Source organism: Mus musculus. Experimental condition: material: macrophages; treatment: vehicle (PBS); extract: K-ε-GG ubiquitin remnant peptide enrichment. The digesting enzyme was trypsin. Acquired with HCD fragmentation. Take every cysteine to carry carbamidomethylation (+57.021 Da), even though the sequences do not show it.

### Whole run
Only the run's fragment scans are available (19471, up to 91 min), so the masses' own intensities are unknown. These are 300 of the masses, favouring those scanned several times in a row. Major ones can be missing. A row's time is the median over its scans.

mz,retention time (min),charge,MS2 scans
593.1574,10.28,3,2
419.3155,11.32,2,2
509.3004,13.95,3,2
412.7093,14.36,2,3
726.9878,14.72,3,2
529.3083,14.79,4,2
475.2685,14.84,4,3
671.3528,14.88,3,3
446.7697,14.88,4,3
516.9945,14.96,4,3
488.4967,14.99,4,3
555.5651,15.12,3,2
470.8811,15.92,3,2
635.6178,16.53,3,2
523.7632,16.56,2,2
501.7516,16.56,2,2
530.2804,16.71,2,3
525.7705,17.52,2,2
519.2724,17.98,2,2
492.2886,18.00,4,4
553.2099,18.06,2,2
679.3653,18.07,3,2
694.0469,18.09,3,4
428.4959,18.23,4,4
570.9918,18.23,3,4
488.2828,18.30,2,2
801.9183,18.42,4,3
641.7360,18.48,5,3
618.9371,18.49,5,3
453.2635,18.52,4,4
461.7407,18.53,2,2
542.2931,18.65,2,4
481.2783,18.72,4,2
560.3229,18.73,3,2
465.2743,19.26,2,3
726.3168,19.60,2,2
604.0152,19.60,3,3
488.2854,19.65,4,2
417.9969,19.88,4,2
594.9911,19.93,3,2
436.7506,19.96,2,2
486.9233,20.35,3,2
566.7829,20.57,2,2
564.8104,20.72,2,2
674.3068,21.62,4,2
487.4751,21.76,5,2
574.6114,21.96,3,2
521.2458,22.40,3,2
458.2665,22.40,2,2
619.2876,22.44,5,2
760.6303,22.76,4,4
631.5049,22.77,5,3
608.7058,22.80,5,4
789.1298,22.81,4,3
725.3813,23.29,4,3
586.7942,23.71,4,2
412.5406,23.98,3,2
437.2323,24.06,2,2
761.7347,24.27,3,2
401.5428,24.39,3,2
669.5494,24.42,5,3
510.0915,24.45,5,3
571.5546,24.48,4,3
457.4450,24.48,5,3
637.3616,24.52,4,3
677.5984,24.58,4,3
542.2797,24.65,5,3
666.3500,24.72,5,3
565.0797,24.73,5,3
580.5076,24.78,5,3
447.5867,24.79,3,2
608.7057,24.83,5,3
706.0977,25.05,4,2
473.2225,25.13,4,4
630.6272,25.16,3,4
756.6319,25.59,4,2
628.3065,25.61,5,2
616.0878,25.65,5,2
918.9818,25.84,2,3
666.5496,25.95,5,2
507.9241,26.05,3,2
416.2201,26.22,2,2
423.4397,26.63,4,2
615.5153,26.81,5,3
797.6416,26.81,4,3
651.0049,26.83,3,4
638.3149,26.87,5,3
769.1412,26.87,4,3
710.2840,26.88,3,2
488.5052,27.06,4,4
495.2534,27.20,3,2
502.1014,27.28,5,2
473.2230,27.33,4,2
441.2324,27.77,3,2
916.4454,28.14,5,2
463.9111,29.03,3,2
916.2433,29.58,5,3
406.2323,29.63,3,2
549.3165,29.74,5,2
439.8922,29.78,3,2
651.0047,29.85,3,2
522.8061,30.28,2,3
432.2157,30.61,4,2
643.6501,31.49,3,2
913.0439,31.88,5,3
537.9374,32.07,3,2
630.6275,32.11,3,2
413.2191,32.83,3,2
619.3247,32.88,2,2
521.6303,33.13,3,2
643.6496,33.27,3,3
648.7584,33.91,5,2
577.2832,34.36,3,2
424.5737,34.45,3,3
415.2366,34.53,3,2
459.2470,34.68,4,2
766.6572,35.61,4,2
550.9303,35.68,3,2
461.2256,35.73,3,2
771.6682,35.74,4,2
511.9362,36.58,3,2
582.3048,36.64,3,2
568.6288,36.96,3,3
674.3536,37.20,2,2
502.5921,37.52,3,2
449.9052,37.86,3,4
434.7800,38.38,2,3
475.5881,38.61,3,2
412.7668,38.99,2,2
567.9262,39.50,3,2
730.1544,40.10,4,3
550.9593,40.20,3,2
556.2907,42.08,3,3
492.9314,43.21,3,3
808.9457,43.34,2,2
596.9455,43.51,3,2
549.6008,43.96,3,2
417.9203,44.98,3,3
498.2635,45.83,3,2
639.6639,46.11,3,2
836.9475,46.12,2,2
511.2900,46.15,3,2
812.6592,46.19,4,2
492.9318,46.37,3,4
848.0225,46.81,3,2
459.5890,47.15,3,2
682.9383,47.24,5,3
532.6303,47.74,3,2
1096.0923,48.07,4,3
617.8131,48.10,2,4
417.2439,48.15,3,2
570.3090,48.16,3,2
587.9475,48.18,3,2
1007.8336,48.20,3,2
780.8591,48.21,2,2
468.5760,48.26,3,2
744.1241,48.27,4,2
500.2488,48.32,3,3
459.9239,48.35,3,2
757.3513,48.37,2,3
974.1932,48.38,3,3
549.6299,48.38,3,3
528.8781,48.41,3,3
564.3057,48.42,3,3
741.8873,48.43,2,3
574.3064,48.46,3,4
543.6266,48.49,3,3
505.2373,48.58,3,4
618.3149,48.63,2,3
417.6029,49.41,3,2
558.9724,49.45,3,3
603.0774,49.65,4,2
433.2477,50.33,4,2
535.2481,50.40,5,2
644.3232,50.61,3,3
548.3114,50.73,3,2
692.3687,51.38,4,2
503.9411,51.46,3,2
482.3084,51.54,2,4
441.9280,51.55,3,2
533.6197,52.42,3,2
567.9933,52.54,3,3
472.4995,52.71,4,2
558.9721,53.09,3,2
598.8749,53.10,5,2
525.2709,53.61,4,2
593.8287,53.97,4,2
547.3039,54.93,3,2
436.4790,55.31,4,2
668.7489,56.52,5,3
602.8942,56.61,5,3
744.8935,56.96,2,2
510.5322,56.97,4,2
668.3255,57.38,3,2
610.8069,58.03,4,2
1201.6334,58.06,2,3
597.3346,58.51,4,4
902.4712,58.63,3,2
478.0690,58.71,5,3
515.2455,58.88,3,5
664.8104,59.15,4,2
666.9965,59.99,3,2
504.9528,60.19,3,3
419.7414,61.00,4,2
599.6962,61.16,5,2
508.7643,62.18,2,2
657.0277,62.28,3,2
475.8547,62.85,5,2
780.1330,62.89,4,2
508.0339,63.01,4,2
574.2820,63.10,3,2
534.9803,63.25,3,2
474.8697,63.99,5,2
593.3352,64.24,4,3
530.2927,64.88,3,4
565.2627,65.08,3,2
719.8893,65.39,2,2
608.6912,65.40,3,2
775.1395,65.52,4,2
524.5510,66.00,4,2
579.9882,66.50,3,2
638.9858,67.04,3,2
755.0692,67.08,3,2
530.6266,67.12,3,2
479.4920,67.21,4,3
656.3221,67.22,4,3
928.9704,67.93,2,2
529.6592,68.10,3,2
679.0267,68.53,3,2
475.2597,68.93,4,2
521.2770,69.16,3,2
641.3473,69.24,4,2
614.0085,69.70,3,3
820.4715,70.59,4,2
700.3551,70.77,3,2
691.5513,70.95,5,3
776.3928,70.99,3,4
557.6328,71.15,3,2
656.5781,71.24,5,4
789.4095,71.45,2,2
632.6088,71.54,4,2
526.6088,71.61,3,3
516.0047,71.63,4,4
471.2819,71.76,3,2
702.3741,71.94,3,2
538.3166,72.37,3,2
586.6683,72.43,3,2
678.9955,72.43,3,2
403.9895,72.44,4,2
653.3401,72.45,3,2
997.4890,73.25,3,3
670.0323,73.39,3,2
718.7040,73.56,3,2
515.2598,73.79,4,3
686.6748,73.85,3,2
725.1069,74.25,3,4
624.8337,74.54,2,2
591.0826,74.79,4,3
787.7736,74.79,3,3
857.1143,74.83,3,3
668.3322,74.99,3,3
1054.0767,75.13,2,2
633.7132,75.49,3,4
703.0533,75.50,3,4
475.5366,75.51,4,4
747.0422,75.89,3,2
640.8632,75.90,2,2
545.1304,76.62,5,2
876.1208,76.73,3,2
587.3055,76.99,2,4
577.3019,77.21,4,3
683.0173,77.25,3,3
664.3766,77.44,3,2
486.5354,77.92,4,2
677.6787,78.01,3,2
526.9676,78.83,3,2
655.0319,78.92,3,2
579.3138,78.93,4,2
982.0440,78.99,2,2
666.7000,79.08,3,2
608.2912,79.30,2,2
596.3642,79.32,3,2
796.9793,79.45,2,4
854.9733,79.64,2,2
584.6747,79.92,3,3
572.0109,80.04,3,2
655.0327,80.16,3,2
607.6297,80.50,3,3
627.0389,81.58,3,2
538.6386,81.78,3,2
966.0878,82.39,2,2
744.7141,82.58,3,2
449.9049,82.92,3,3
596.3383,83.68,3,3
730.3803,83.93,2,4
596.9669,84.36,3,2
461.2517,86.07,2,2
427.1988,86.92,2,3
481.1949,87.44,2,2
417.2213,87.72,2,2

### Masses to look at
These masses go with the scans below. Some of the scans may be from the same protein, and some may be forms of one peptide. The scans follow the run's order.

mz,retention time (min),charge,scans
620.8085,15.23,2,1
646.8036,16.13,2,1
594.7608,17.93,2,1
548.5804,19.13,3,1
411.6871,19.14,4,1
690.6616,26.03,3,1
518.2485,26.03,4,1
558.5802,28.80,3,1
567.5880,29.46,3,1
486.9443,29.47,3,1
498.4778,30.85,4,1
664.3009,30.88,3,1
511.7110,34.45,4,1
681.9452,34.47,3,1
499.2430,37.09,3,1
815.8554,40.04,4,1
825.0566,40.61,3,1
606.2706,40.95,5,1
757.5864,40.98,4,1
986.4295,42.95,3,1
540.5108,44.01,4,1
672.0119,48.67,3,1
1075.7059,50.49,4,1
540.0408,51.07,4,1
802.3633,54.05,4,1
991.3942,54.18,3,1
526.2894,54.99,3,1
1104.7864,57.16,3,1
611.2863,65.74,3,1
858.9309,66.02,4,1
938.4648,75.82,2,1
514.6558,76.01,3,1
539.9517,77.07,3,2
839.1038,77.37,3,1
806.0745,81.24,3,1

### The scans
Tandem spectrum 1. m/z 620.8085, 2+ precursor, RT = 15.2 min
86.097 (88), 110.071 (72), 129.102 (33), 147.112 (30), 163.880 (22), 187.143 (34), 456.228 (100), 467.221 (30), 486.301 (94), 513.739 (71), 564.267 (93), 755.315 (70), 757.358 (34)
Fragment assignments: y1 (147.112), y3 (486.301), y6++ (456.228), y7++ (513.739), y8++ (564.267), b4 (467.221), b6 (755.315), y1-H2O (129.102), y5-NH3 (757.358), a2 (187.143), imm L/I (86.097), imm H (110.071)
Likeliest peptide: ITDHQCPK[+114.0429]K 0.98

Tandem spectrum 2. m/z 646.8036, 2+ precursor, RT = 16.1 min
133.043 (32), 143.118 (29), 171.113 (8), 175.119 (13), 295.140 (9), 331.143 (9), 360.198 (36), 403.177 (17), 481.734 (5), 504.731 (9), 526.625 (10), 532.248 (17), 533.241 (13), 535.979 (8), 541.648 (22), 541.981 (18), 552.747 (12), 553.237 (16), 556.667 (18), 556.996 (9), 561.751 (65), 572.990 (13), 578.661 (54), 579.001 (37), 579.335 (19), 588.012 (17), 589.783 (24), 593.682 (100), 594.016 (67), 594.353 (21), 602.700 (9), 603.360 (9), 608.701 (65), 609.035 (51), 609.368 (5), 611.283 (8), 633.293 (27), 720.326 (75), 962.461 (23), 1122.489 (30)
Fragment assignments: y1 (175.119), y3 (360.198), y5 (532.248), y6 (633.293), y7 (720.326), y8 (962.461), y8++ (481.734), y9 (1122.489), y9++ (561.751), y10++ (611.283), b2 (171.113), b3 (331.143), y9-H2O++ (552.747), y9-NH3++ (553.237), a2 (143.118), imm C(cam) (133.043)
Likeliest peptide: AVCK[+114.0429]STGDGQR 0.99

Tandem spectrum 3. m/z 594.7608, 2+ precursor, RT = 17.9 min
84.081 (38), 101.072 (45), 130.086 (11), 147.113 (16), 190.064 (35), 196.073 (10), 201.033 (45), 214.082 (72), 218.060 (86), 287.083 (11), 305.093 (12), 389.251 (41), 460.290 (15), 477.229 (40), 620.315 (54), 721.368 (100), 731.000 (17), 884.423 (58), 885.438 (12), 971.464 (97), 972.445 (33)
Fragment assignments: y1 (147.113), y2 (389.251), y3 (460.290), y4 (620.315), y5 (721.368), y6 (884.423), y7 (971.464), b2 (218.060), b3 (305.093), y1-NH3 (130.086), y7-H2O++ (477.229), b3-H2O (287.083), a2 (190.064), imm K-NH3 (84.081)
Likeliest peptide: GCSYTCAK[+114.0429]K 0.98

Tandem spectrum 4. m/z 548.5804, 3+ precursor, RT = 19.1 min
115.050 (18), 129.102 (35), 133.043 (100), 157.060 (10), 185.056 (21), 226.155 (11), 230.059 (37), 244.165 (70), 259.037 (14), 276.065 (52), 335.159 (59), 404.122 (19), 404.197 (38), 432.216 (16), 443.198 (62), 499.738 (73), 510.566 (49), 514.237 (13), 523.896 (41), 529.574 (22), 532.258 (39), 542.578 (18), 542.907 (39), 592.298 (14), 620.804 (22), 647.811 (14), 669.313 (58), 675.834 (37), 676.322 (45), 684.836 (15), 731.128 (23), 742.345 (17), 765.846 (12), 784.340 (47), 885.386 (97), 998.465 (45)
Fragment assignments: y2 (244.165), y3 (404.197), y4 (532.258), y5 (669.313), y5++ (335.159), y6 (784.340), y7 (885.386), y7++ (443.198), y8 (998.465), y8++ (499.738), y9++ (620.804), y10++ (684.836), y11++ (742.345), b2 (276.065), b3 (404.122), y1-H2O (129.102), y2-H2O (226.155), y10-H2O++ (675.834), y10-NH3++ (676.322), a1 (133.043), precursor-H2O+++ (542.578), precursor-NH3+++ (542.907)
Likeliest peptide: CDQK[+114.0429]ITDHQCPK 0.99

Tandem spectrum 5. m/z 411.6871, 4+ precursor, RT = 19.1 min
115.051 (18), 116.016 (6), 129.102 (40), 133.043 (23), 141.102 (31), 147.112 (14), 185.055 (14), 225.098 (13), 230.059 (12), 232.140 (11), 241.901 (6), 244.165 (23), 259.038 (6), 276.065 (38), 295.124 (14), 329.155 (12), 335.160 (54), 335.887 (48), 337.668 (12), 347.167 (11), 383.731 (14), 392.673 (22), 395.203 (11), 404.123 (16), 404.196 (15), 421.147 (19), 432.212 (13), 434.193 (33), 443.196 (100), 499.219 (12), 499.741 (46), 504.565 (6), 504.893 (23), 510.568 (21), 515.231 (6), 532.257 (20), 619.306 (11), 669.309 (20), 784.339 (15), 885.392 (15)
The same neutral mass as scan 4, at another charge and at about the same time. Recurring here: that scan's y3, y4, y5, y5++, y6, y7, y7++ and y8++.
Fragment assignments: y1 (147.112), y2 (244.165), y3 (404.196), y4 (532.257), y5 (669.309), y5++ (335.160), y6 (784.339), y6++ (392.673), y7 (885.392), y7++ (443.196), y8++ (499.741), b2 (276.065), b3 (404.123), y1-H2O (129.102), y4-NH3 (515.231), y7-H2O++ (434.193), a1 (133.043)
Likeliest peptide: CDQK[+114.0429]ITDHQCPK 0.99

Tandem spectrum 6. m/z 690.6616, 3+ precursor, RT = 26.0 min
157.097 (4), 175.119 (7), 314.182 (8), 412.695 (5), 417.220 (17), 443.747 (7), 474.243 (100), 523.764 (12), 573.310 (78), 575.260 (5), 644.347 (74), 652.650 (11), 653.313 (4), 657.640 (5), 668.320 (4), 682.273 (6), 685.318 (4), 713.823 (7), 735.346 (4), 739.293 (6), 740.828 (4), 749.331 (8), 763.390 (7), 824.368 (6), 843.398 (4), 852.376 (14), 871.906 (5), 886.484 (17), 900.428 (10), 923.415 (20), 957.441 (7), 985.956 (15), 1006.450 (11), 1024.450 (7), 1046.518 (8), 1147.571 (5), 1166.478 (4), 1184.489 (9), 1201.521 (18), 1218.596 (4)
Fragment assignments: y1 (175.119), y4 (417.220), y5 (474.243), y6 (573.310), y7 (644.347), y8 (886.484), y8++ (443.747), y9 (1046.518), y9++ (523.764), y10 (1147.571), y11 (1218.596), y14++ (763.390), y15++ (843.398), y16++ (871.906), y17++ (900.428), y18++ (957.441), y19++ (985.956), y19+++ (657.640), b2 (157.097), b7 (682.273), b8 (739.293), b9 (852.376), b10 (923.415), b11 (1024.450), b12 (1184.489), b13++ (713.823), b14++ (749.331), b11-H2O (1006.450), b12-H2O (1166.478), b14-NH3++ (740.828), int. K[+114.0429]A (314.182), int. ATCK[+114.0429] (575.260)
Likeliest peptide: VGNGGCHGLATCK[+114.0429]AVGGGQR 0.99

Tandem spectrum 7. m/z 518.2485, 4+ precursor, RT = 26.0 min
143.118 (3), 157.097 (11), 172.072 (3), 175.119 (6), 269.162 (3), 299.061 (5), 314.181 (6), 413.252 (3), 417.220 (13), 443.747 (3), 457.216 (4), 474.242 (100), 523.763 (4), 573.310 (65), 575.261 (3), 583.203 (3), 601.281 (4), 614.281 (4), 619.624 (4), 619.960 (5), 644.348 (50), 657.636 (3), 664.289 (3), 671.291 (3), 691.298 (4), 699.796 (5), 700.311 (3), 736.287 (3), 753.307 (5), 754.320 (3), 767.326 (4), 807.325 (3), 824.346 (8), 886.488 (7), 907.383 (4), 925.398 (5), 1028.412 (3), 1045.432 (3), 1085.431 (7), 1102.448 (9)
The same neutral mass as scan 6, at another charge and at about the same time. Shared peaks include that scan's y4, y5, y6, y7, y8, y8++, y9++ and y19+++.
Fragment assignments: y1 (175.119), y4 (417.220), y5 (474.242), y6 (573.310), y7 (644.348), y8 (886.488), y8++ (443.747), y9++ (523.763), y19+++ (657.636), b2 (157.097), y5-NH3 (457.216), int. GN (172.072), int. K[+114.0429]A (314.181), int. K[+114.0429]AV (413.252), int. ATCK[+114.0429] (575.261)
Likeliest peptide: VGNGGCHGLATCK[+114.0429]AVGGGQR 0.90

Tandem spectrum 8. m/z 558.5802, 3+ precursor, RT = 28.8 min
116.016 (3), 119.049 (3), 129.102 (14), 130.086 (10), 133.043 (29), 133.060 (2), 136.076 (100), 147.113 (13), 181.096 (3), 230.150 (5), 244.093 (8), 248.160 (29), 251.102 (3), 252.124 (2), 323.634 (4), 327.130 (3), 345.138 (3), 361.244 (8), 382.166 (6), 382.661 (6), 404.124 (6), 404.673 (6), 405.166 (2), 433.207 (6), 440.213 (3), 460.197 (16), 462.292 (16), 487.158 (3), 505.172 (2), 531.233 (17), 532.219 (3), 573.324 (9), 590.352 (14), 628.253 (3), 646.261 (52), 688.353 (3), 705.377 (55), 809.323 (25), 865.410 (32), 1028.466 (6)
Fragment assignments: y1 (147.113), y2 (248.160), y3 (361.244), y4 (462.292), y5 (590.352), y6 (705.377), y7 (865.410), y7++ (433.207), y8 (1028.466), b3 (460.197), b4 (531.233), b5 (646.261), b5++ (323.634), b6 (809.323), b6++ (405.166), y1-H2O (129.102), y1-NH3 (130.086), y2-H2O (230.150), y5-NH3 (573.324), y6-NH3 (688.353), b5-H2O (628.253), int. N[+0.9840]Q (244.093), int. N[+0.9840]QT-H2O (327.130), int. N[+0.9840]QT (345.138), int. CN[+0.9840]Q (404.124), int. CN[+0.9840]QT (505.172), imm C(cam) (133.043), imm Y (136.076)
Likeliest peptide: K[+114.0429]GCADYCN[+0.9840]QTITK 0.85

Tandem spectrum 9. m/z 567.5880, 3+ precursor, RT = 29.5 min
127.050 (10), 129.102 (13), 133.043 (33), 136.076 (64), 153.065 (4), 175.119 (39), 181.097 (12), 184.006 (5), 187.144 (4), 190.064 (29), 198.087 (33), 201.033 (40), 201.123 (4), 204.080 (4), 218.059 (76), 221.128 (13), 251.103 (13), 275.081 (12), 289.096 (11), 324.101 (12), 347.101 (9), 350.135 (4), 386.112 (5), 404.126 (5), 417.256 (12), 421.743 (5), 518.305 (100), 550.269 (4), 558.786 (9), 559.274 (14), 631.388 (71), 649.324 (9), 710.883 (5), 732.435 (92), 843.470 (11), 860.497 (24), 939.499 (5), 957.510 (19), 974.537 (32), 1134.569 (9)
Fragment assignments: y1 (175.119), y2 (417.256), y3 (518.305), y4 (631.388), y5 (732.435), y6 (860.497), y7 (974.537), y8 (1134.569), y9++ (649.324), b2 (218.059), b3 (289.096), b4 (404.126), y6-NH3 (843.470), y6-H2O++ (421.743), y7-NH3 (957.510), y8-H2O++ (558.786), y8-NH3++ (559.274), b4-H2O (386.112), a2 (190.064), int. CN (275.081), int. YC (324.101), int. CAD (347.101), int. ADY (350.135), imm C(cam) (133.043), imm Y (136.076)
Likeliest peptide: GCADYCNQTITK[+114.0429]R 0.99

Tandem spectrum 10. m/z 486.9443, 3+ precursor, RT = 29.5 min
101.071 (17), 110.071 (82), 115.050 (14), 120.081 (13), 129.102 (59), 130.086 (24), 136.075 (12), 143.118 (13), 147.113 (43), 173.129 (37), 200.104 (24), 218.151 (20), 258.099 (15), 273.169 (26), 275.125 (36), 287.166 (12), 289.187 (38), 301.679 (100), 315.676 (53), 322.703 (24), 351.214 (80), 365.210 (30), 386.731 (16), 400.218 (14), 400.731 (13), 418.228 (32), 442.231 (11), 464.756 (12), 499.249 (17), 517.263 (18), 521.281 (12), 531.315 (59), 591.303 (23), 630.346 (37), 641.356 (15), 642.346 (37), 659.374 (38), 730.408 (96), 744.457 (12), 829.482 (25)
Fragment assignments: y1 (147.113), y2 (218.151), y3 (289.187), y4 (418.228), y5 (531.315), y6 (659.374), y7 (730.408), y8 (829.482), b2 (275.125), b3 (517.263), b4 (630.346), b4++ (315.676), b5++ (365.210), b6++ (400.731), b7++ (464.756), y1-H2O (129.102), y1-NH3 (130.086), y4-H2O (400.218), y6-H2O (641.356), y6-NH3 (642.346), b3-H2O (499.249), int. AQ (200.104), int. AQIE (442.231), imm Q (101.071), imm H (110.071)
Likeliest peptide: HHK[+114.0429]LVAQIEAAK 0.99

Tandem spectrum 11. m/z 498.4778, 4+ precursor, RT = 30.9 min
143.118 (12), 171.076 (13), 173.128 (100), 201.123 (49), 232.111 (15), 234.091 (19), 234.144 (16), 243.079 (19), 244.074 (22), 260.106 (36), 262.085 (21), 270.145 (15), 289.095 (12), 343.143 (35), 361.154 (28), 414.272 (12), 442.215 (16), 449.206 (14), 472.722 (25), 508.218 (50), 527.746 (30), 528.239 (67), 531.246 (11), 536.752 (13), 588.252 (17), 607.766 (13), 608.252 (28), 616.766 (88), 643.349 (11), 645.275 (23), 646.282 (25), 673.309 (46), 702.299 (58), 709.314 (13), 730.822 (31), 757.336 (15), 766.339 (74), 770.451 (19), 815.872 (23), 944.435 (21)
Fragment assignments: y2 (234.144), y5 (508.218), y6 (645.275), y7 (702.299), y8 (944.435), y8++ (472.722), y9++ (536.752), y10++ (616.766), y11++ (673.309), y11+++ (449.206), y12++ (730.822), y13++ (766.339), y14++ (815.872), b2 (260.106), b3 (361.154), b6 (646.282), y9-H2O++ (527.746), y9-NH3++ (528.239), y10-H2O++ (607.766), y10-NH3++ (608.252), y13-H2O++ (757.336), b3-H2O (343.143), b4-H2O (442.215), a2 (232.111), int. TV-CO (173.128), int. TV (201.123), int. CT-CO (234.091), int. CT-H2O (244.074), int. CT (262.085), int. CQ (289.095), int. CQK[+114.0429]G (588.252)
Likeliest peptide: VCTVADLCQK[+114.0429]GHGGCSK 0.99

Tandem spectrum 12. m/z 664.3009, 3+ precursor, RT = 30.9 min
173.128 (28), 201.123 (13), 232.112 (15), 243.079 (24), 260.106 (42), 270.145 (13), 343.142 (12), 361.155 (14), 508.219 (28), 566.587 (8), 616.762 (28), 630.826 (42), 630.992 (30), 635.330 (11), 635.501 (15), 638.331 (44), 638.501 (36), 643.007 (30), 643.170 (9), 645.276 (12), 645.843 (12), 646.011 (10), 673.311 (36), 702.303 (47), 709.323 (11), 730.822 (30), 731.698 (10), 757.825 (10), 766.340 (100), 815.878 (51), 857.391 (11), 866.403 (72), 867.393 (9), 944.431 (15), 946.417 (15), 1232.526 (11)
The same neutral mass as scan 11, at another charge and at about the same time. The peaks in common include scan 11's y6, y7, y8, y10++, y11++, y12++, y13++ and y14++.
Fragment assignments: y5 (508.219), y6 (645.276), y7 (702.303), y8 (944.431), y10 (1232.526), y10++ (616.762), y11++ (673.311), y12++ (730.822), y13++ (766.340), y14++ (815.878), y15++ (866.403), y16++ (946.417), b2 (260.106), b3 (361.155), y13-NH3++ (757.825), y15-H2O++ (857.391), b3-H2O (343.142), a2 (232.112), int. TV-CO (173.128), int. TV (201.123)
Likeliest peptide: VCTVADLCQK[+114.0429]GHGGCSK 0.99

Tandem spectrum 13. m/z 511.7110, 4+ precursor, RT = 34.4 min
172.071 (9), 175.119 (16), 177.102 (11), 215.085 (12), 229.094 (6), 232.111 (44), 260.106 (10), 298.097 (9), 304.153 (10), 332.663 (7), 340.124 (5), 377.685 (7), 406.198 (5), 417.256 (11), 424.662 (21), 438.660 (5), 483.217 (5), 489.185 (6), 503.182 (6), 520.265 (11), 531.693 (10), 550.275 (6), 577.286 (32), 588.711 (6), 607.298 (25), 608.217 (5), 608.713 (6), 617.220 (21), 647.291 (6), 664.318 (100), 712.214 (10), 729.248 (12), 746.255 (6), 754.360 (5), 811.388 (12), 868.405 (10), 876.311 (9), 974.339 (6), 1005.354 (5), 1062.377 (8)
Fragment assignments: y1 (175.119), y2 (417.256), y3 (577.286), y4 (664.318), y4++ (332.663), y5 (811.388), y5++ (406.198), y6 (868.405), b2 (260.106), b6 (729.248), b7 (876.311), b7++ (438.660), b8 (1005.354), b8++ (503.182), b9 (1062.377), b9++ (531.693), b10++ (588.711), b11++ (617.220), y4-NH3 (647.291), y7-NH3++ (483.217), b11-H2O++ (608.217), b11-NH3++ (608.713), a2 (232.111), int. GN (172.071), int. GNG (229.094), int. CH (298.097)
Likeliest peptide: CVCHDGFEGNGFSCK[+114.0429]R 0.99

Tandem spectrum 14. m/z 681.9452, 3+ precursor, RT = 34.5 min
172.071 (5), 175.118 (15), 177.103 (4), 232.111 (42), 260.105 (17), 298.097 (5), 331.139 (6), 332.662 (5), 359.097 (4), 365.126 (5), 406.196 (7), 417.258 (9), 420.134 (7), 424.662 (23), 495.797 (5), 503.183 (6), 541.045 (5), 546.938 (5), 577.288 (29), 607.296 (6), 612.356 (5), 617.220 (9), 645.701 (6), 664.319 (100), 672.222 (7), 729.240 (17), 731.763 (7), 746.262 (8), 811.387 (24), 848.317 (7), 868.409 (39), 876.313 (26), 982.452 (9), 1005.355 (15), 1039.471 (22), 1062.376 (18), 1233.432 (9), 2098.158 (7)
The same neutral mass as scan 13, at another charge and at about the same time. Shared peaks include that scan's y1, y2, y3, y4, y4++, y5, y5++ and y6.
Fragment assignments: y1 (175.118), y2 (417.258), y3 (577.288), y4 (664.319), y4++ (332.662), y5 (811.387), y5++ (406.196), y6 (868.409), y7 (982.452), y8 (1039.471), b2 (260.105), b3 (420.134), b5 (672.222), b6 (729.240), b6++ (365.126), b7 (876.313), b8 (1005.355), b8++ (503.183), b9 (1062.376), b11 (1233.432), b11++ (617.220), a2 (232.111), a7 (848.317), int. GN (172.071), int. CH (298.097)
Likeliest peptide: CVCHDGFEGNGFSCK[+114.0429]R 0.99

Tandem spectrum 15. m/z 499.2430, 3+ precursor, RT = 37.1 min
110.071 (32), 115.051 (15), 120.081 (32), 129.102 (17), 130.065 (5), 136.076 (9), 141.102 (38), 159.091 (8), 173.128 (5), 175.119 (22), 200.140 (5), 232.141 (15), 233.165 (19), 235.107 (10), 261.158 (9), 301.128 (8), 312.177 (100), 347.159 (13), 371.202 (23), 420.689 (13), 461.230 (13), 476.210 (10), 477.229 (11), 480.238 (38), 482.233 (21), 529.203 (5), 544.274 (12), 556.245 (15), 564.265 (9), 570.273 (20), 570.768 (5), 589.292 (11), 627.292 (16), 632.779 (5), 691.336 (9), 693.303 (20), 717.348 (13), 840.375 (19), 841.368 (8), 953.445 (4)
Fragment assignments: y1 (175.119), y2 (312.177), y4 (556.245), y5 (693.303), y5++ (347.159), y6 (840.375), y6++ (420.689), y7 (953.445), y7++ (477.229), y8++ (570.273), y9++ (627.292), int. LF-CO (233.165), int. LF (261.158), int. NW (301.128), int. FHED (529.203), imm H (110.071), imm F (120.081), imm W (159.091)
Likeliest peptide: K[+114.0429]NWLFHEDHR 0.99

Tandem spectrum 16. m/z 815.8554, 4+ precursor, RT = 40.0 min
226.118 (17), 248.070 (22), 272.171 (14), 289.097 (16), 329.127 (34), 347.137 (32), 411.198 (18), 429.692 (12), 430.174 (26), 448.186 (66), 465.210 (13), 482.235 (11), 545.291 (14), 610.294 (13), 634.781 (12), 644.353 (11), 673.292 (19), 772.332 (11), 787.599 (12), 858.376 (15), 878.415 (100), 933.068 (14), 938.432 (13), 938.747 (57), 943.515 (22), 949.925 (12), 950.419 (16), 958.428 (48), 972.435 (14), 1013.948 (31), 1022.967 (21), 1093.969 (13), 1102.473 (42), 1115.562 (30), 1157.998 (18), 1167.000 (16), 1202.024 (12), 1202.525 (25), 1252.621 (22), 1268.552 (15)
Fragment assignments: y2 (272.171), y4 (545.291), y5 (644.353), y7 (943.515), y9 (1115.562), y10 (1252.621), y14++ (878.415), y15++ (958.428), y17++ (1102.473), y19++ (1202.024), b2 (248.070), b3 (347.137), b4 (448.186), b6 (673.292), b8 (858.376), y15-NH3++ (949.925), y16-NH3++ (1013.948), y17-NH3++ (1093.969), y18-NH3++ (1157.998), b3-H2O (329.127), b4-H2O (430.174), int. PQ (226.118), int. QC (289.097), int. PQGQ (411.198), int. PQGQA (482.235), int. PQGQAQ (610.294), y15-NH3++ isotope (950.419), y19++ isotope (1202.525)
Likeliest peptide: CSVTPQGQAQCQCPENYHGDGK[+114.0429]VCLPR 0.99

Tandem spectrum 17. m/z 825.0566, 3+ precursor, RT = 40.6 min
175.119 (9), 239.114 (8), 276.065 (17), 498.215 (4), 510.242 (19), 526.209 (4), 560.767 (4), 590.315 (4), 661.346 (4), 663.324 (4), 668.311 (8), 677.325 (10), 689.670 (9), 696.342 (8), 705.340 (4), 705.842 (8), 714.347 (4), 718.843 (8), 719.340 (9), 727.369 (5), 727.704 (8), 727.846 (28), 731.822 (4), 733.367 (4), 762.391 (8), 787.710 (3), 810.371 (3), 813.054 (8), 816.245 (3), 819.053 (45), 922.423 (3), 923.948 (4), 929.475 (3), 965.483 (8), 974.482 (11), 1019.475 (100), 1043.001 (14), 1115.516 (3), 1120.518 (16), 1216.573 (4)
Fragment assignments: y1 (175.119), y5 (590.315), y6 (661.346), y7 (762.391), y8 (922.423), y9 (1019.475), y9++ (510.242), y10 (1120.518), y10++ (560.767), y15++ (923.948), y16++ (974.482), y17++ (1043.001), y18+++ (733.367), b2 (276.065), b4 (526.209), b8 (1115.516), b9 (1216.573), b10++ (677.325), b11++ (727.846), y16-H2O++ (965.483), b10-H2O++ (668.311), b11-H2O++ (718.843), b11-NH3++ (719.340), a4 (498.215), precursor-H2O+++ (819.053), int. HT (239.114)
Likeliest peptide: CDIHTK[+114.0429]FVTHTPCTACAAIR 0.99

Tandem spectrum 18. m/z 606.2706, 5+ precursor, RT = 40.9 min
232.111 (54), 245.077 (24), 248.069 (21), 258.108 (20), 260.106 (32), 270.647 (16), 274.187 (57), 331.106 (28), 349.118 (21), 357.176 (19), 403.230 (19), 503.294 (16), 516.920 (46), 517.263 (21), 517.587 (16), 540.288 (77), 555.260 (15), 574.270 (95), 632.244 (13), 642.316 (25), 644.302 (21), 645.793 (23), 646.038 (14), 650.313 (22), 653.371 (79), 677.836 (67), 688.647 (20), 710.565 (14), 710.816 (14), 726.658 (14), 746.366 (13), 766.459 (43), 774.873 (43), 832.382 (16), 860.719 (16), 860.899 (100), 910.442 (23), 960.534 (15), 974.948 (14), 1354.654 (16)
Fragment assignments: y2 (274.187), y3 (403.230), y4 (540.288), y4++ (270.647), y5 (653.371), y6 (766.459), y8 (960.534), y10++ (642.316), y11 (1354.654), y11++ (677.836), y12++ (746.366), y13++ (774.873), y13+++ (516.920), y14++ (832.382), y14+++ (555.260), y15++ (860.899), y15+++ (574.270), y16++ (910.442), y17++ (974.948), y17+++ (650.313), y18+++ (688.647), y19+++ (726.658), y21+++ (860.719), b3 (349.118), b3-H2O (331.106), int. CV-CO (232.111), int. DE (245.077), int. SC (248.069), int. CV (260.106), int. CK[+114.0429]ND (632.244)
Likeliest peptide: TSCVCK[+114.0429]NDEVGDGHACYGHLLHEVR 0.99

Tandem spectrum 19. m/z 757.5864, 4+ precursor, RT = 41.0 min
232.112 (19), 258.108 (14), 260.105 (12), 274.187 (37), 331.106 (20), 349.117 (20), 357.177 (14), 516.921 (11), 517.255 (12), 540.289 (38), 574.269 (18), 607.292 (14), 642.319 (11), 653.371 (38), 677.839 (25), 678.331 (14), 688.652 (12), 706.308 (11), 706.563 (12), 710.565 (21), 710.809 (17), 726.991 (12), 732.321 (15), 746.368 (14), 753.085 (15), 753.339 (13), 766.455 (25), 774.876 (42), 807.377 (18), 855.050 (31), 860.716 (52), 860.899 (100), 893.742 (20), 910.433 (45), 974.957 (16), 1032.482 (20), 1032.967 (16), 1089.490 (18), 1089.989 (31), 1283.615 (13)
Same neutral mass as scan 18, at another charge and at about the same time. The peaks in common include scan 18's y13++, y13+++, y15++, y15+++, y16++, y17++, y18+++ and y21+++.
Fragment assignments: y2 (274.187), y4 (540.289), y5 (653.371), y6 (766.455), y10++ (642.319), y11++ (677.839), y12++ (746.368), y13++ (774.876), y13+++ (516.921), y15++ (860.899), y15+++ (574.269), y16++ (910.433), y16+++ (607.292), y17++ (974.957), y18+++ (688.652), y19++ (1089.490), y20+++ (807.377), y21+++ (860.716), y22+++ (893.742), y23++++ (710.565), y24++++ (732.321), b3 (349.117), b3-H2O (331.106), precursor-H2O++++ (753.085), int. CV-CO (232.112), int. CV (260.105), y13+++ isotope (517.255), precursor-H2O++++ isotope (753.339), y19++ isotope (1089.989)
Likeliest peptide: TSCVCK[+114.0429]NDEVGDGHACYGHLLHEVR 0.99

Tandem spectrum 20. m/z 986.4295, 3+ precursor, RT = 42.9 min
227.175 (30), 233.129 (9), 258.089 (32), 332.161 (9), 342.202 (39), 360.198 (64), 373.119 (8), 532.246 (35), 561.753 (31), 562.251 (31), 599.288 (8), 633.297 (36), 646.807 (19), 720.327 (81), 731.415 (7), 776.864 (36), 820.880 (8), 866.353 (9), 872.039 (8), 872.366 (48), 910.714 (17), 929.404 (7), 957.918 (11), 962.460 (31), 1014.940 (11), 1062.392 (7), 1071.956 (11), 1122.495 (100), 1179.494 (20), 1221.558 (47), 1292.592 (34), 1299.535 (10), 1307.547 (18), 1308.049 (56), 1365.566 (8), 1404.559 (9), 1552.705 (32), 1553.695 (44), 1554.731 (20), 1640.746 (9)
Fragment assignments: y3 (360.198), y5 (532.246), y6 (633.297), y7 (720.327), y8 (962.460), y9 (1122.495), y9++ (561.753), y10 (1221.558), y11 (1292.592), y11++ (646.807), y13 (1552.705), y13++ (776.864), y19++ (1071.956), y21++ (1179.494), y23++ (1308.049), y23+++ (872.366), y24++ (1365.566), b2 (227.175), b3 (342.202), b5 (599.288), b8 (929.404), b13 (1404.559), int. PC (258.089), int. PYA (332.161), int. DPC (373.119), y9++ isotope (562.251), y13 isotope (1553.695)
Likeliest peptide: LLDPCSQN[+0.9840]NGGCSPYAVCK[+114.0429]STGDGQR as its M+1 isotope 0.40 or LLDPCSQNN[+0.9840]GGCSPYAVCK[+114.0429]STGDGQR as its M+1 isotope 0.40 or LLDPCSQ[+0.9840]NNGGCSPYAVCK[+114.0429]STGDGQR as its M+1 isotope 0.05 or LLDPCSQNNGGCSPYAVCK[+114.0429]STGDGQR as its M+2 isotope 0.05
The extra dalton could be deamidation or an isotope peak.

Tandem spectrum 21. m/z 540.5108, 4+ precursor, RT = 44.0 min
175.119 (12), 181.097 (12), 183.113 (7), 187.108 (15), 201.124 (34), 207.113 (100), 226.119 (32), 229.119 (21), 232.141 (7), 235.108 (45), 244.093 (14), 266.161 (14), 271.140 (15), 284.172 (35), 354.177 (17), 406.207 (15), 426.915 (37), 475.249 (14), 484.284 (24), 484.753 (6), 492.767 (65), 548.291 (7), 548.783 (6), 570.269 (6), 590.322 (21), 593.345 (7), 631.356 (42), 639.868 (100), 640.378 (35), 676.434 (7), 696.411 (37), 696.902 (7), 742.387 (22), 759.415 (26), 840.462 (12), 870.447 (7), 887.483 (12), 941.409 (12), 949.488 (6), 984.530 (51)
Fragment assignments: y2 (284.172), y4 (484.284), y5 (631.356), y6 (759.415), y8 (984.530), y8++ (492.767), b2 (235.108), y2-H2O (266.161), y6-NH3 (742.387), y7-NH3 (870.447), a2 (207.113), int. SI-H2O (183.113), int. SI (201.124), int. QP (226.119), int. DQ (244.093), int. QPQ (354.177), int. YK[+114.0429] (406.207)
Likeliest peptide: YAYK[+114.0429]YEDQPQQFSIHK 0.90

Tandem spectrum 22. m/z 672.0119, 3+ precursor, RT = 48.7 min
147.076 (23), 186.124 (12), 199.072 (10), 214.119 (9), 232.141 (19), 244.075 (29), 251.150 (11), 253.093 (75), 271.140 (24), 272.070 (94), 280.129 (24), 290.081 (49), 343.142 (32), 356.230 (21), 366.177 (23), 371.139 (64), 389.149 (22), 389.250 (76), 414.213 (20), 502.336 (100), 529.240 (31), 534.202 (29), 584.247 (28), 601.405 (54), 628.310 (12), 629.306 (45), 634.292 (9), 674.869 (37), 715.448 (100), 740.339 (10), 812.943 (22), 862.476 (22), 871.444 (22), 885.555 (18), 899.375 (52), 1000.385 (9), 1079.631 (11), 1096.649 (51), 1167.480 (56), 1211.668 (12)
Fragment assignments: y2 (389.250), y3 (502.336), y4 (601.405), y5 (715.448), y7 (885.555), y9 (1096.649), y10 (1211.668), y11++ (674.869), y13++ (812.943), y14++ (862.476), b2 (290.081), b3 (389.149), y9-NH3 (1079.631), b2-H2O (272.070), b3-H2O (371.139), b4-H2O (534.202), b7-H2O (899.375), b10-H2O (1167.480), b10-H2O++ (584.247), int. NV-CO (186.124), int. NV (214.119), int. IH (251.150), int. HD (253.093), int. LK[+114.0429] (356.230), int. IHD (366.177), int. YIH (414.213), int. YIHD (529.240)
Likeliest peptide: ECVYIHDPNGLNVLK[+114.0429]K as its M+1 isotope 0.90 or ECVYIHDPNGLNVLKK[+114.0429] as its M+1 isotope 0.05
The peaks do not settle the modification site.

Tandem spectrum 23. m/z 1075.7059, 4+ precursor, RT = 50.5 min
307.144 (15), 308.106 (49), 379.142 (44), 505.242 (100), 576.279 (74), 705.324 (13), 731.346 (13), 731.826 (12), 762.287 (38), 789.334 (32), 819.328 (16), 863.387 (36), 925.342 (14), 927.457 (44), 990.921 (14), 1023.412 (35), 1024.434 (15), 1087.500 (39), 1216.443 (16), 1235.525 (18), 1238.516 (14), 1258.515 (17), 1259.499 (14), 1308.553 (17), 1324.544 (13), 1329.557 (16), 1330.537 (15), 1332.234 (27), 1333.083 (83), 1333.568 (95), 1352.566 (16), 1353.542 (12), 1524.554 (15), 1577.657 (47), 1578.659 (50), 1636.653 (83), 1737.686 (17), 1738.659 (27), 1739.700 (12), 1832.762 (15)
Fragment assignments: y2 (307.144), y4 (505.242), y5 (576.279), y6 (705.324), y8 (863.387), y9 (1023.412), y11 (1238.516), y12 (1352.566), y14 (1577.657), y14++ (789.334), y15 (1737.686), b2 (308.106), b3 (379.142), b13++ (762.287), b14 (1636.653), b16 (1832.762), b22-NH3++ (1353.542), y14 isotope (1578.659)
Likeliest peptide: CFAGYTGPHCDQELPVCQSLK[+114.0429]CPQNSQCSAEAPTCK 0.90

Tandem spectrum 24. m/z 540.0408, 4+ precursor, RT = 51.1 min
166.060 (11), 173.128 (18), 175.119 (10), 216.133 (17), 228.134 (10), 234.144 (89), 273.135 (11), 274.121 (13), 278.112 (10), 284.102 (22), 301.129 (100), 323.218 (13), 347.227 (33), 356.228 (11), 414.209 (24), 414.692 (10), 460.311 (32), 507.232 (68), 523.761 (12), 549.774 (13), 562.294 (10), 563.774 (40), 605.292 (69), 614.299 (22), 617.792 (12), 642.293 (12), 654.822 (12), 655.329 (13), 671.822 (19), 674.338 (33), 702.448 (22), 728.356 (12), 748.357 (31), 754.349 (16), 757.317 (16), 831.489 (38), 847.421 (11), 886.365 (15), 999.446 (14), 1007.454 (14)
Fragment assignments: y2 (234.144), y3 (347.227), y4 (460.311), y5 (702.448), y6 (831.489), b2 (301.129), b3 (414.209), b6++ (414.692), b8++ (507.232), b9++ (563.774), b10++ (614.299), b12++ (728.356), y2-H2O (216.133), b10-H2O++ (605.292), b11-H2O++ (654.822), a2 (273.135), int. YN (278.112), int. K[+114.0429]L (356.228), b11-H2O++ isotope (655.329)
Likeliest peptide: YHIYNHGQLTVEK[+114.0429]LISK 0.99

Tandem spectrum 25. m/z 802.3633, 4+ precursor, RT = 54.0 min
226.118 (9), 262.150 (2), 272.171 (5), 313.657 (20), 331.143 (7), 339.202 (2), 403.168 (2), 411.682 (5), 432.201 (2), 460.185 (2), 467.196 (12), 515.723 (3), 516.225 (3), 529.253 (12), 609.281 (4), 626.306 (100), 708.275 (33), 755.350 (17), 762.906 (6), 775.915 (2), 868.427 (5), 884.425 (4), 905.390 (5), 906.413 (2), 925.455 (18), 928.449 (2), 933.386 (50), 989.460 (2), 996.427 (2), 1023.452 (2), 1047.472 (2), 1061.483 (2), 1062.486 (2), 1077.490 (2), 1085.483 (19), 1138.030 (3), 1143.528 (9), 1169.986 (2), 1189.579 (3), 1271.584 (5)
Fragment assignments: y2 (272.171), y3 (432.201), y4 (529.253), y5 (626.306), y5++ (313.657), y6 (755.350), y7 (868.427), y8 (925.455), y9 (1085.483), b5 (708.275), b6++ (403.168), b7 (933.386), b7++ (467.196), b8++ (515.723), b9 (1143.528), b10 (1271.584), b16++ (1061.483), y5-NH3 (609.281), y16-H2O++ (1023.452), b15-NH3++ (996.427), a7 (905.390), int. PQ (226.118), int. ICG (331.143), int. QPL (339.202), int. CGLE (460.185), b8++ isotope (516.225)
Likeliest peptide: CDRFEPQPLQM[+15.9949]K[+114.0429]TCSICGLEPPCPR 0.99

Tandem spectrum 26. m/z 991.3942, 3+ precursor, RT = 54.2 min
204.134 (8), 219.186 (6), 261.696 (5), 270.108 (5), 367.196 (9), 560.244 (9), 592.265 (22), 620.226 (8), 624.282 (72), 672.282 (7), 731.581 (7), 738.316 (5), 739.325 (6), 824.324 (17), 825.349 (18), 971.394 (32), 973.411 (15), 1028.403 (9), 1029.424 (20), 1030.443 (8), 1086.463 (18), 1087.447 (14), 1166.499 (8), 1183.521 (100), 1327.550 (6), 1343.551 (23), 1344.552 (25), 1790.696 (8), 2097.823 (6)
Fragment assignments: y2 (204.134), y3 (367.196), y5 (624.282), y6 (738.316), y7 (825.349), y10 (1086.463), y11 (1183.521), y11++ (592.265), y12 (1343.551), y12++ (672.282), b4 (620.226), b6 (824.324), b7 (971.394), b8 (1028.403), y11-NH3 (1166.499), int. GPD (270.108), int. PGGFSN (560.244), y12 isotope (1344.552)
Likeliest peptide: GCCK[+114.0429]GFFGPDCTQCPGGFSNPCYGK 0.99

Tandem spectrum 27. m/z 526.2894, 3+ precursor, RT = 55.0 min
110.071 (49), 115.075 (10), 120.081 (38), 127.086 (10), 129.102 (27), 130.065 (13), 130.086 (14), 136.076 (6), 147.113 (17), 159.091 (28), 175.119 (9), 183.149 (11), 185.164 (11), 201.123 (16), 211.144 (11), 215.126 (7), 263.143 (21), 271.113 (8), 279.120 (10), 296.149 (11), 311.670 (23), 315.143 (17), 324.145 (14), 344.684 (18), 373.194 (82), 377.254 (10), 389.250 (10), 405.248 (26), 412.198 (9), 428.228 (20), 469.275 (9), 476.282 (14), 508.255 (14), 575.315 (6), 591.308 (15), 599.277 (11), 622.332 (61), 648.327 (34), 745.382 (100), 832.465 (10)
Fragment assignments: y1 (147.113), y2 (389.250), y3 (476.282), y4 (591.308), y5 (648.327), y6 (745.382), y6++ (373.194), y10++ (575.315), b2 (315.143), b3 (428.228), b5 (622.332), b7 (832.465), y1-H2O (129.102), y1-NH3 (130.086), b4-NH3 (508.255), int. LP-CO (183.149), int. LP (211.144), int. LPPP (405.248), int. PGDSK[+114.0429] (599.277), imm W (159.091)
Likeliest peptide: WQLPPPLPGDSK[+114.0429]K 0.99

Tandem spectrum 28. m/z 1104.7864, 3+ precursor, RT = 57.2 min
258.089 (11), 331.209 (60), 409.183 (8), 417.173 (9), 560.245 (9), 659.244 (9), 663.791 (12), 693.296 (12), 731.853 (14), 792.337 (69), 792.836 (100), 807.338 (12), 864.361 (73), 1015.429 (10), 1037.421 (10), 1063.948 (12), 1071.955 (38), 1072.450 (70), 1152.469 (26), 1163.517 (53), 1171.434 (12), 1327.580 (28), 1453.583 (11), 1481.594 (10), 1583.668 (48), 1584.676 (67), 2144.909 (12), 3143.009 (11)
Fragment assignments: y3 (331.209), y6 (693.296), y7 (807.338), y8 (864.361), y10 (1163.517), y11++ (663.791), y13 (1583.668), y13++ (792.337), y19++ (1071.955), b4 (409.183), int. CP (258.089), int. FGPD (417.173), int. PGGFSN (560.245), y13++ isotope (792.836), y19++ isotope (1072.450), y13 isotope (1584.676)
Likeliest peptide: GFFGPDCTQCPGGFSNPCYGK[+114.0429]GNCSDGVR 0.90

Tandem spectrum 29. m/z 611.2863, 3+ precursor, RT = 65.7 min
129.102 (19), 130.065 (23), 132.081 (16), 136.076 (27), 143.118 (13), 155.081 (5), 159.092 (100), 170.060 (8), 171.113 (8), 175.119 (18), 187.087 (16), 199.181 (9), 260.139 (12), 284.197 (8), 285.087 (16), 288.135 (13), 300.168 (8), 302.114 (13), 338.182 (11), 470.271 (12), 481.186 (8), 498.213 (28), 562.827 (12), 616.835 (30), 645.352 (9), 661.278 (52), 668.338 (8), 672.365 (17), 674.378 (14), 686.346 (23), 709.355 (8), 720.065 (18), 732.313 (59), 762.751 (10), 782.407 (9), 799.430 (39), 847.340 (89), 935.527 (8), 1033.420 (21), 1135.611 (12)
Fragment assignments: y1 (175.119), y2 (338.182), y3 (498.213), y4 (661.278), y5 (732.313), y6 (847.340), y7 (1033.420), b3 (470.271), b5 (686.346), b6 (799.430), y3-NH3 (481.186), b5-H2O (668.338), b6-NH3 (782.407), int. LW (300.168), int. WD (302.114), imm Y (136.076), imm W (159.092)
Likeliest peptide: K[+114.0429]NLSELWDAYCYR 0.99

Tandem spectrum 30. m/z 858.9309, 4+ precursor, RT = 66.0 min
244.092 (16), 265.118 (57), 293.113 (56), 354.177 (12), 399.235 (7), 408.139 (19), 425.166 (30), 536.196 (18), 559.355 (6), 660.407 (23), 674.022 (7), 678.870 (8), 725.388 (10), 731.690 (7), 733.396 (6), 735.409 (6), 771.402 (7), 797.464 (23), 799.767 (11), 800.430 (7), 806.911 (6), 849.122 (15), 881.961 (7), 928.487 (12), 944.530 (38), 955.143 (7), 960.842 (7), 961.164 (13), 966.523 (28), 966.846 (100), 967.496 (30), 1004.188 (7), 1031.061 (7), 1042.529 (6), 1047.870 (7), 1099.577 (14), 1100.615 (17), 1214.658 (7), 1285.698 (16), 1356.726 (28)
Fragment assignments: y5 (559.355), y6 (660.407), y7 (797.464), y7++ (399.235), y8 (944.530), y10 (1100.615), y11 (1214.658), y12 (1285.698), y13 (1356.726), y13++ (678.870), y14++ (735.409), y21+++ (799.767), y25+++ (966.523), b2 (293.113), b3 (408.139), b4 (536.196), a2 (265.118), int. DQ (244.092), int. QPQ (354.177)
Likeliest peptide: YEDQPQQFSIHK[+114.0429]ANYIAANGVFHTVTALR 0.90

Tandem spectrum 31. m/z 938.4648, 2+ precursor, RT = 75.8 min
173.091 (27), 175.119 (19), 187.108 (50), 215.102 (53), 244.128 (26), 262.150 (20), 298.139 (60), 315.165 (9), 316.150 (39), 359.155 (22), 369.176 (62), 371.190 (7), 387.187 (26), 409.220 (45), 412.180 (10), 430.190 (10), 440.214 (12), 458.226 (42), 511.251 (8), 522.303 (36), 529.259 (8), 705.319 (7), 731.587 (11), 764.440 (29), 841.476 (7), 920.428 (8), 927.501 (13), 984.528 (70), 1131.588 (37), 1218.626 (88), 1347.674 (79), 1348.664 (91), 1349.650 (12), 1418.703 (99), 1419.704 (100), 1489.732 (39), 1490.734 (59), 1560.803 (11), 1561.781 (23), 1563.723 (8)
Fragment assignments: y1 (175.119), y2 (262.150), y3 (409.220), y4 (522.303), y5 (764.440), y6 (927.501), y7 (984.528), y8 (1131.588), y9 (1218.626), y10 (1347.674), y11 (1418.703), y12 (1489.732), b2 (215.102), b3 (316.150), b4 (387.187), b5 (458.226), b6 (529.259), b3-H2O (298.139), b4-H2O (369.176), b5-H2O (440.214), b6-H2O (511.251), a2 (187.108), int. TA (173.091), int. TAA (244.128), int. TAAA (315.165), int. AAES (359.155), y11 isotope (1419.704), y12 isotope (1490.734)
Likeliest peptide: N[+0.9840]VTAAAESFGYK[+114.0429]IFSR 0.90

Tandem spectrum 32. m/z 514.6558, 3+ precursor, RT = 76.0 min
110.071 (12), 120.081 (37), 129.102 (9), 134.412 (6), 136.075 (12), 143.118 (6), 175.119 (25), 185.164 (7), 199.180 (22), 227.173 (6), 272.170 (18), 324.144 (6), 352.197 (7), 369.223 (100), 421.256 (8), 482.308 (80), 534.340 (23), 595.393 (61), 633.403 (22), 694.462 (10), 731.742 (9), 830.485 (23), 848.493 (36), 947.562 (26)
Fragment assignments: y1 (175.119), y2 (272.170), y3 (369.223), y4 (482.308), y5 (595.393), y6 (694.462), b4 (421.256), b5 (534.340), b6 (633.403), b8 (848.493), b9 (947.562), y3-NH3 (352.197), b8-H2O (830.485), a2 (143.118), imm H (110.071)
Likeliest peptide: GILHIVSQVLLPPR 0.99

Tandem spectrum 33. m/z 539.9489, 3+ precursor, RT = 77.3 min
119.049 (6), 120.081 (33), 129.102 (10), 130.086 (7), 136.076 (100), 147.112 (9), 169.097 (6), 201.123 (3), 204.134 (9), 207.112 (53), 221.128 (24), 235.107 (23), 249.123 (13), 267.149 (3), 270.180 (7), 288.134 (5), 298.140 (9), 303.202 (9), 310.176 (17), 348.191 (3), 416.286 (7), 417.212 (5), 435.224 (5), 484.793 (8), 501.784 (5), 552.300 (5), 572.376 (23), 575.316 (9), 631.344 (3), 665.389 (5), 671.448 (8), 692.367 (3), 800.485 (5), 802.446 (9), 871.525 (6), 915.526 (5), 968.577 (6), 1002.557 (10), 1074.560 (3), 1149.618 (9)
Fragment assignments: y1 (147.112), y2 (310.176), y4 (552.300), y5 (665.389), y6 (802.446), y7 (915.526), y8 (1002.557), y8++ (501.784), y9 (1149.618), y9++ (575.316), y11++ (692.367), b2 (235.107), y1-H2O (129.102), y1-NH3 (130.086), a2 (207.112), int. SL (201.123), int. FSL (348.191), imm F (120.081), imm Y (136.076)
Likeliest peptide: YASFFSLHLLEYK 0.99

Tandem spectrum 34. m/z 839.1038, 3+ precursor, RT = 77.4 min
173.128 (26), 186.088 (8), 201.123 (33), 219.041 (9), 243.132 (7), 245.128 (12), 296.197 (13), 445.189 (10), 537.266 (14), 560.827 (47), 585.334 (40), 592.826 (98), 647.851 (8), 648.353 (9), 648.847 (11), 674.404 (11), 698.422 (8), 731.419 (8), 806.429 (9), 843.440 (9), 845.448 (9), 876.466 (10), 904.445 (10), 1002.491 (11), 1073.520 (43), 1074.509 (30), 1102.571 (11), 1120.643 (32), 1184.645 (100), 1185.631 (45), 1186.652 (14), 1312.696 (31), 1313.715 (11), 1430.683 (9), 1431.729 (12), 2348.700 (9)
Fragment assignments: y5 (585.334), y6 (698.422), y7 (845.448), y9 (1184.645), y9++ (592.826), y10 (1312.696), y12++ (806.429), b2 (201.123), b8 (904.445), y9-CH4SO (1120.643), y9-CH4SO++ (560.827), y10-H2O++ (647.851), y10-NH3++ (648.353), b3-H2O (296.197), a2 (173.128), int. LE (243.132)
Likeliest peptide: LSLEDQAFWLQPK[+114.0429]M[+15.9949]LPELAR 0.90

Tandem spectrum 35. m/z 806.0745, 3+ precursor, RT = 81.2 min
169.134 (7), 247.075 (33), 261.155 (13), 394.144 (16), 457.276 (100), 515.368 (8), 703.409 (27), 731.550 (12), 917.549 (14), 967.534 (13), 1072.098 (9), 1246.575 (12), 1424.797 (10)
Fragment assignments: y2 (261.155), y4 (457.276), y6 (703.409), y8 (917.549), b2 (247.075), b3 (394.144)
Likeliest peptide: MDFLEDELTYK[+114.0429]TLFVPVNK 0.90

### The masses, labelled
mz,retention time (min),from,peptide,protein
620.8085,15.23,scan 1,ITDHQCPK[+114.0429]K,Stab1
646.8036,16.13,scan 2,AVCK[+114.0429]STGDGQR,Stab1
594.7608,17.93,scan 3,GCSYTCAK[+114.0429]K,Stab1
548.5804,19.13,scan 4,CDQK[+114.0429]ITDHQCPK,Stab1
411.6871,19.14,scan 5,CDQK[+114.0429]ITDHQCPK,Stab1
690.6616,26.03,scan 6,VGNGGCHGLATCK[+114.0429]AVGGGQR,Stab1
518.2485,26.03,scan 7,VGNGGCHGLATCK[+114.0429]AVGGGQR,Stab1
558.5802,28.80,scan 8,K[+114.0429]GCADYCN[+0.9840]QTITK,Stab1
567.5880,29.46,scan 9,GCADYCNQTITK[+114.0429]R,Stab1
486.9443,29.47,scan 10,HHK[+114.0429]LVAQIEAAK,Stab1
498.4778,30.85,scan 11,VCTVADLCQK[+114.0429]GHGGCSK,Stab1
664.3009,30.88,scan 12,VCTVADLCQK[+114.0429]GHGGCSK,Stab1
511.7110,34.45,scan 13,CVCHDGFEGNGFSCK[+114.0429]R,Stab1
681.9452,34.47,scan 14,CVCHDGFEGNGFSCK[+114.0429]R,Stab1
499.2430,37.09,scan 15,K[+114.0429]NWLFHEDHR,Stab1
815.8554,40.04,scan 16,CSVTPQGQAQCQCPENYHGDGK[+114.0429]VCLPR,Stab1
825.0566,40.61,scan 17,CDIHTK[+114.0429]FVTHTPCTACAAIR,Stab1
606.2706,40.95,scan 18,TSCVCK[+114.0429]NDEVGDGHACYGHLLHEVR,Stab1
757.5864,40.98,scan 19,TSCVCK[+114.0429]NDEVGDGHACYGHLLHEVR,Stab1
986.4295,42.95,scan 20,LLDPCSQN[+0.9840]NGGCSPYAVCK[+114.0429]STGDGQR as its M+1 isotope (uncertain),Stab1
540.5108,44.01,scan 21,YAYK[+114.0429]YEDQPQQFSIHK,Stab1
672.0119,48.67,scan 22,ECVYIHDPNGLNVLK[+114.0429]K as its M+1 isotope (site uncertain),Stab1
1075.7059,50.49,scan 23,CFAGYTGPHCDQELPVCQSLK[+114.0429]CPQNSQCSAEAPTCK,Stab1
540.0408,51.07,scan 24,YHIYNHGQLTVEK[+114.0429]LISK,Stab1
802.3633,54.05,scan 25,CDRFEPQPLQM[+15.9949]K[+114.0429]TCSICGLEPPCPR,Stab1
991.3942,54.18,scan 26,GCCK[+114.0429]GFFGPDCTQCPGGFSNPCYGK,Stab1
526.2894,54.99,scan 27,WQLPPPLPGDSK[+114.0429]K,Stab1
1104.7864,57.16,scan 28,GFFGPDCTQCPGGFSNPCYGK[+114.0429]GNCSDGVR,Stab1
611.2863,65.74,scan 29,K[+114.0429]NLSELWDAYCYR,Stab1
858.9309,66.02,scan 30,YEDQPQQFSIHK[+114.0429]ANYIAANGVFHTVTALR,Stab1
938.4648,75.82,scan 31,N[+0.9840]VTAAAESFGYK[+114.0429]IFSR,Stab1
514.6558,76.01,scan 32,GILHIVSQVLLPPR,Stab1
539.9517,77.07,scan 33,YASFFSLHLLEYK,Stab1
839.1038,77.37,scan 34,LSLEDQAFWLQPK[+114.0429]M[+15.9949]LPELAR,Stab1
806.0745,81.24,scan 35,MDFLEDELTYK[+114.0429]TLFVPVNK,Stab1

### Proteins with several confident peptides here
- Scans 1, 2, 3, 4, 5, 6, 7, 8, 9, 10, 11, 12, 13, 14, 15, 16, 17, 18, 19, 20, 21, 22, 23, 24, 25, 26, 27, 28, 29, 30, 31, 32, 33, 34 and 35: 30 peptides of Stabilin-1 (Stab1, Q8R4Y4). These scans cover residues 33-52, 184-219, 248-274, 341-365, 463-508, 577-593, 691-752, 847-862, 954-973, 1035-1054, 1110-1123, 1151-1162, 1307-1315, 1412-1424, 1541-1566, 1595-1607, 1728-1743, 1780-1789, 1874-1898, 2088-2104, 2289-2301 and 2356-2374 of its 2571 residues.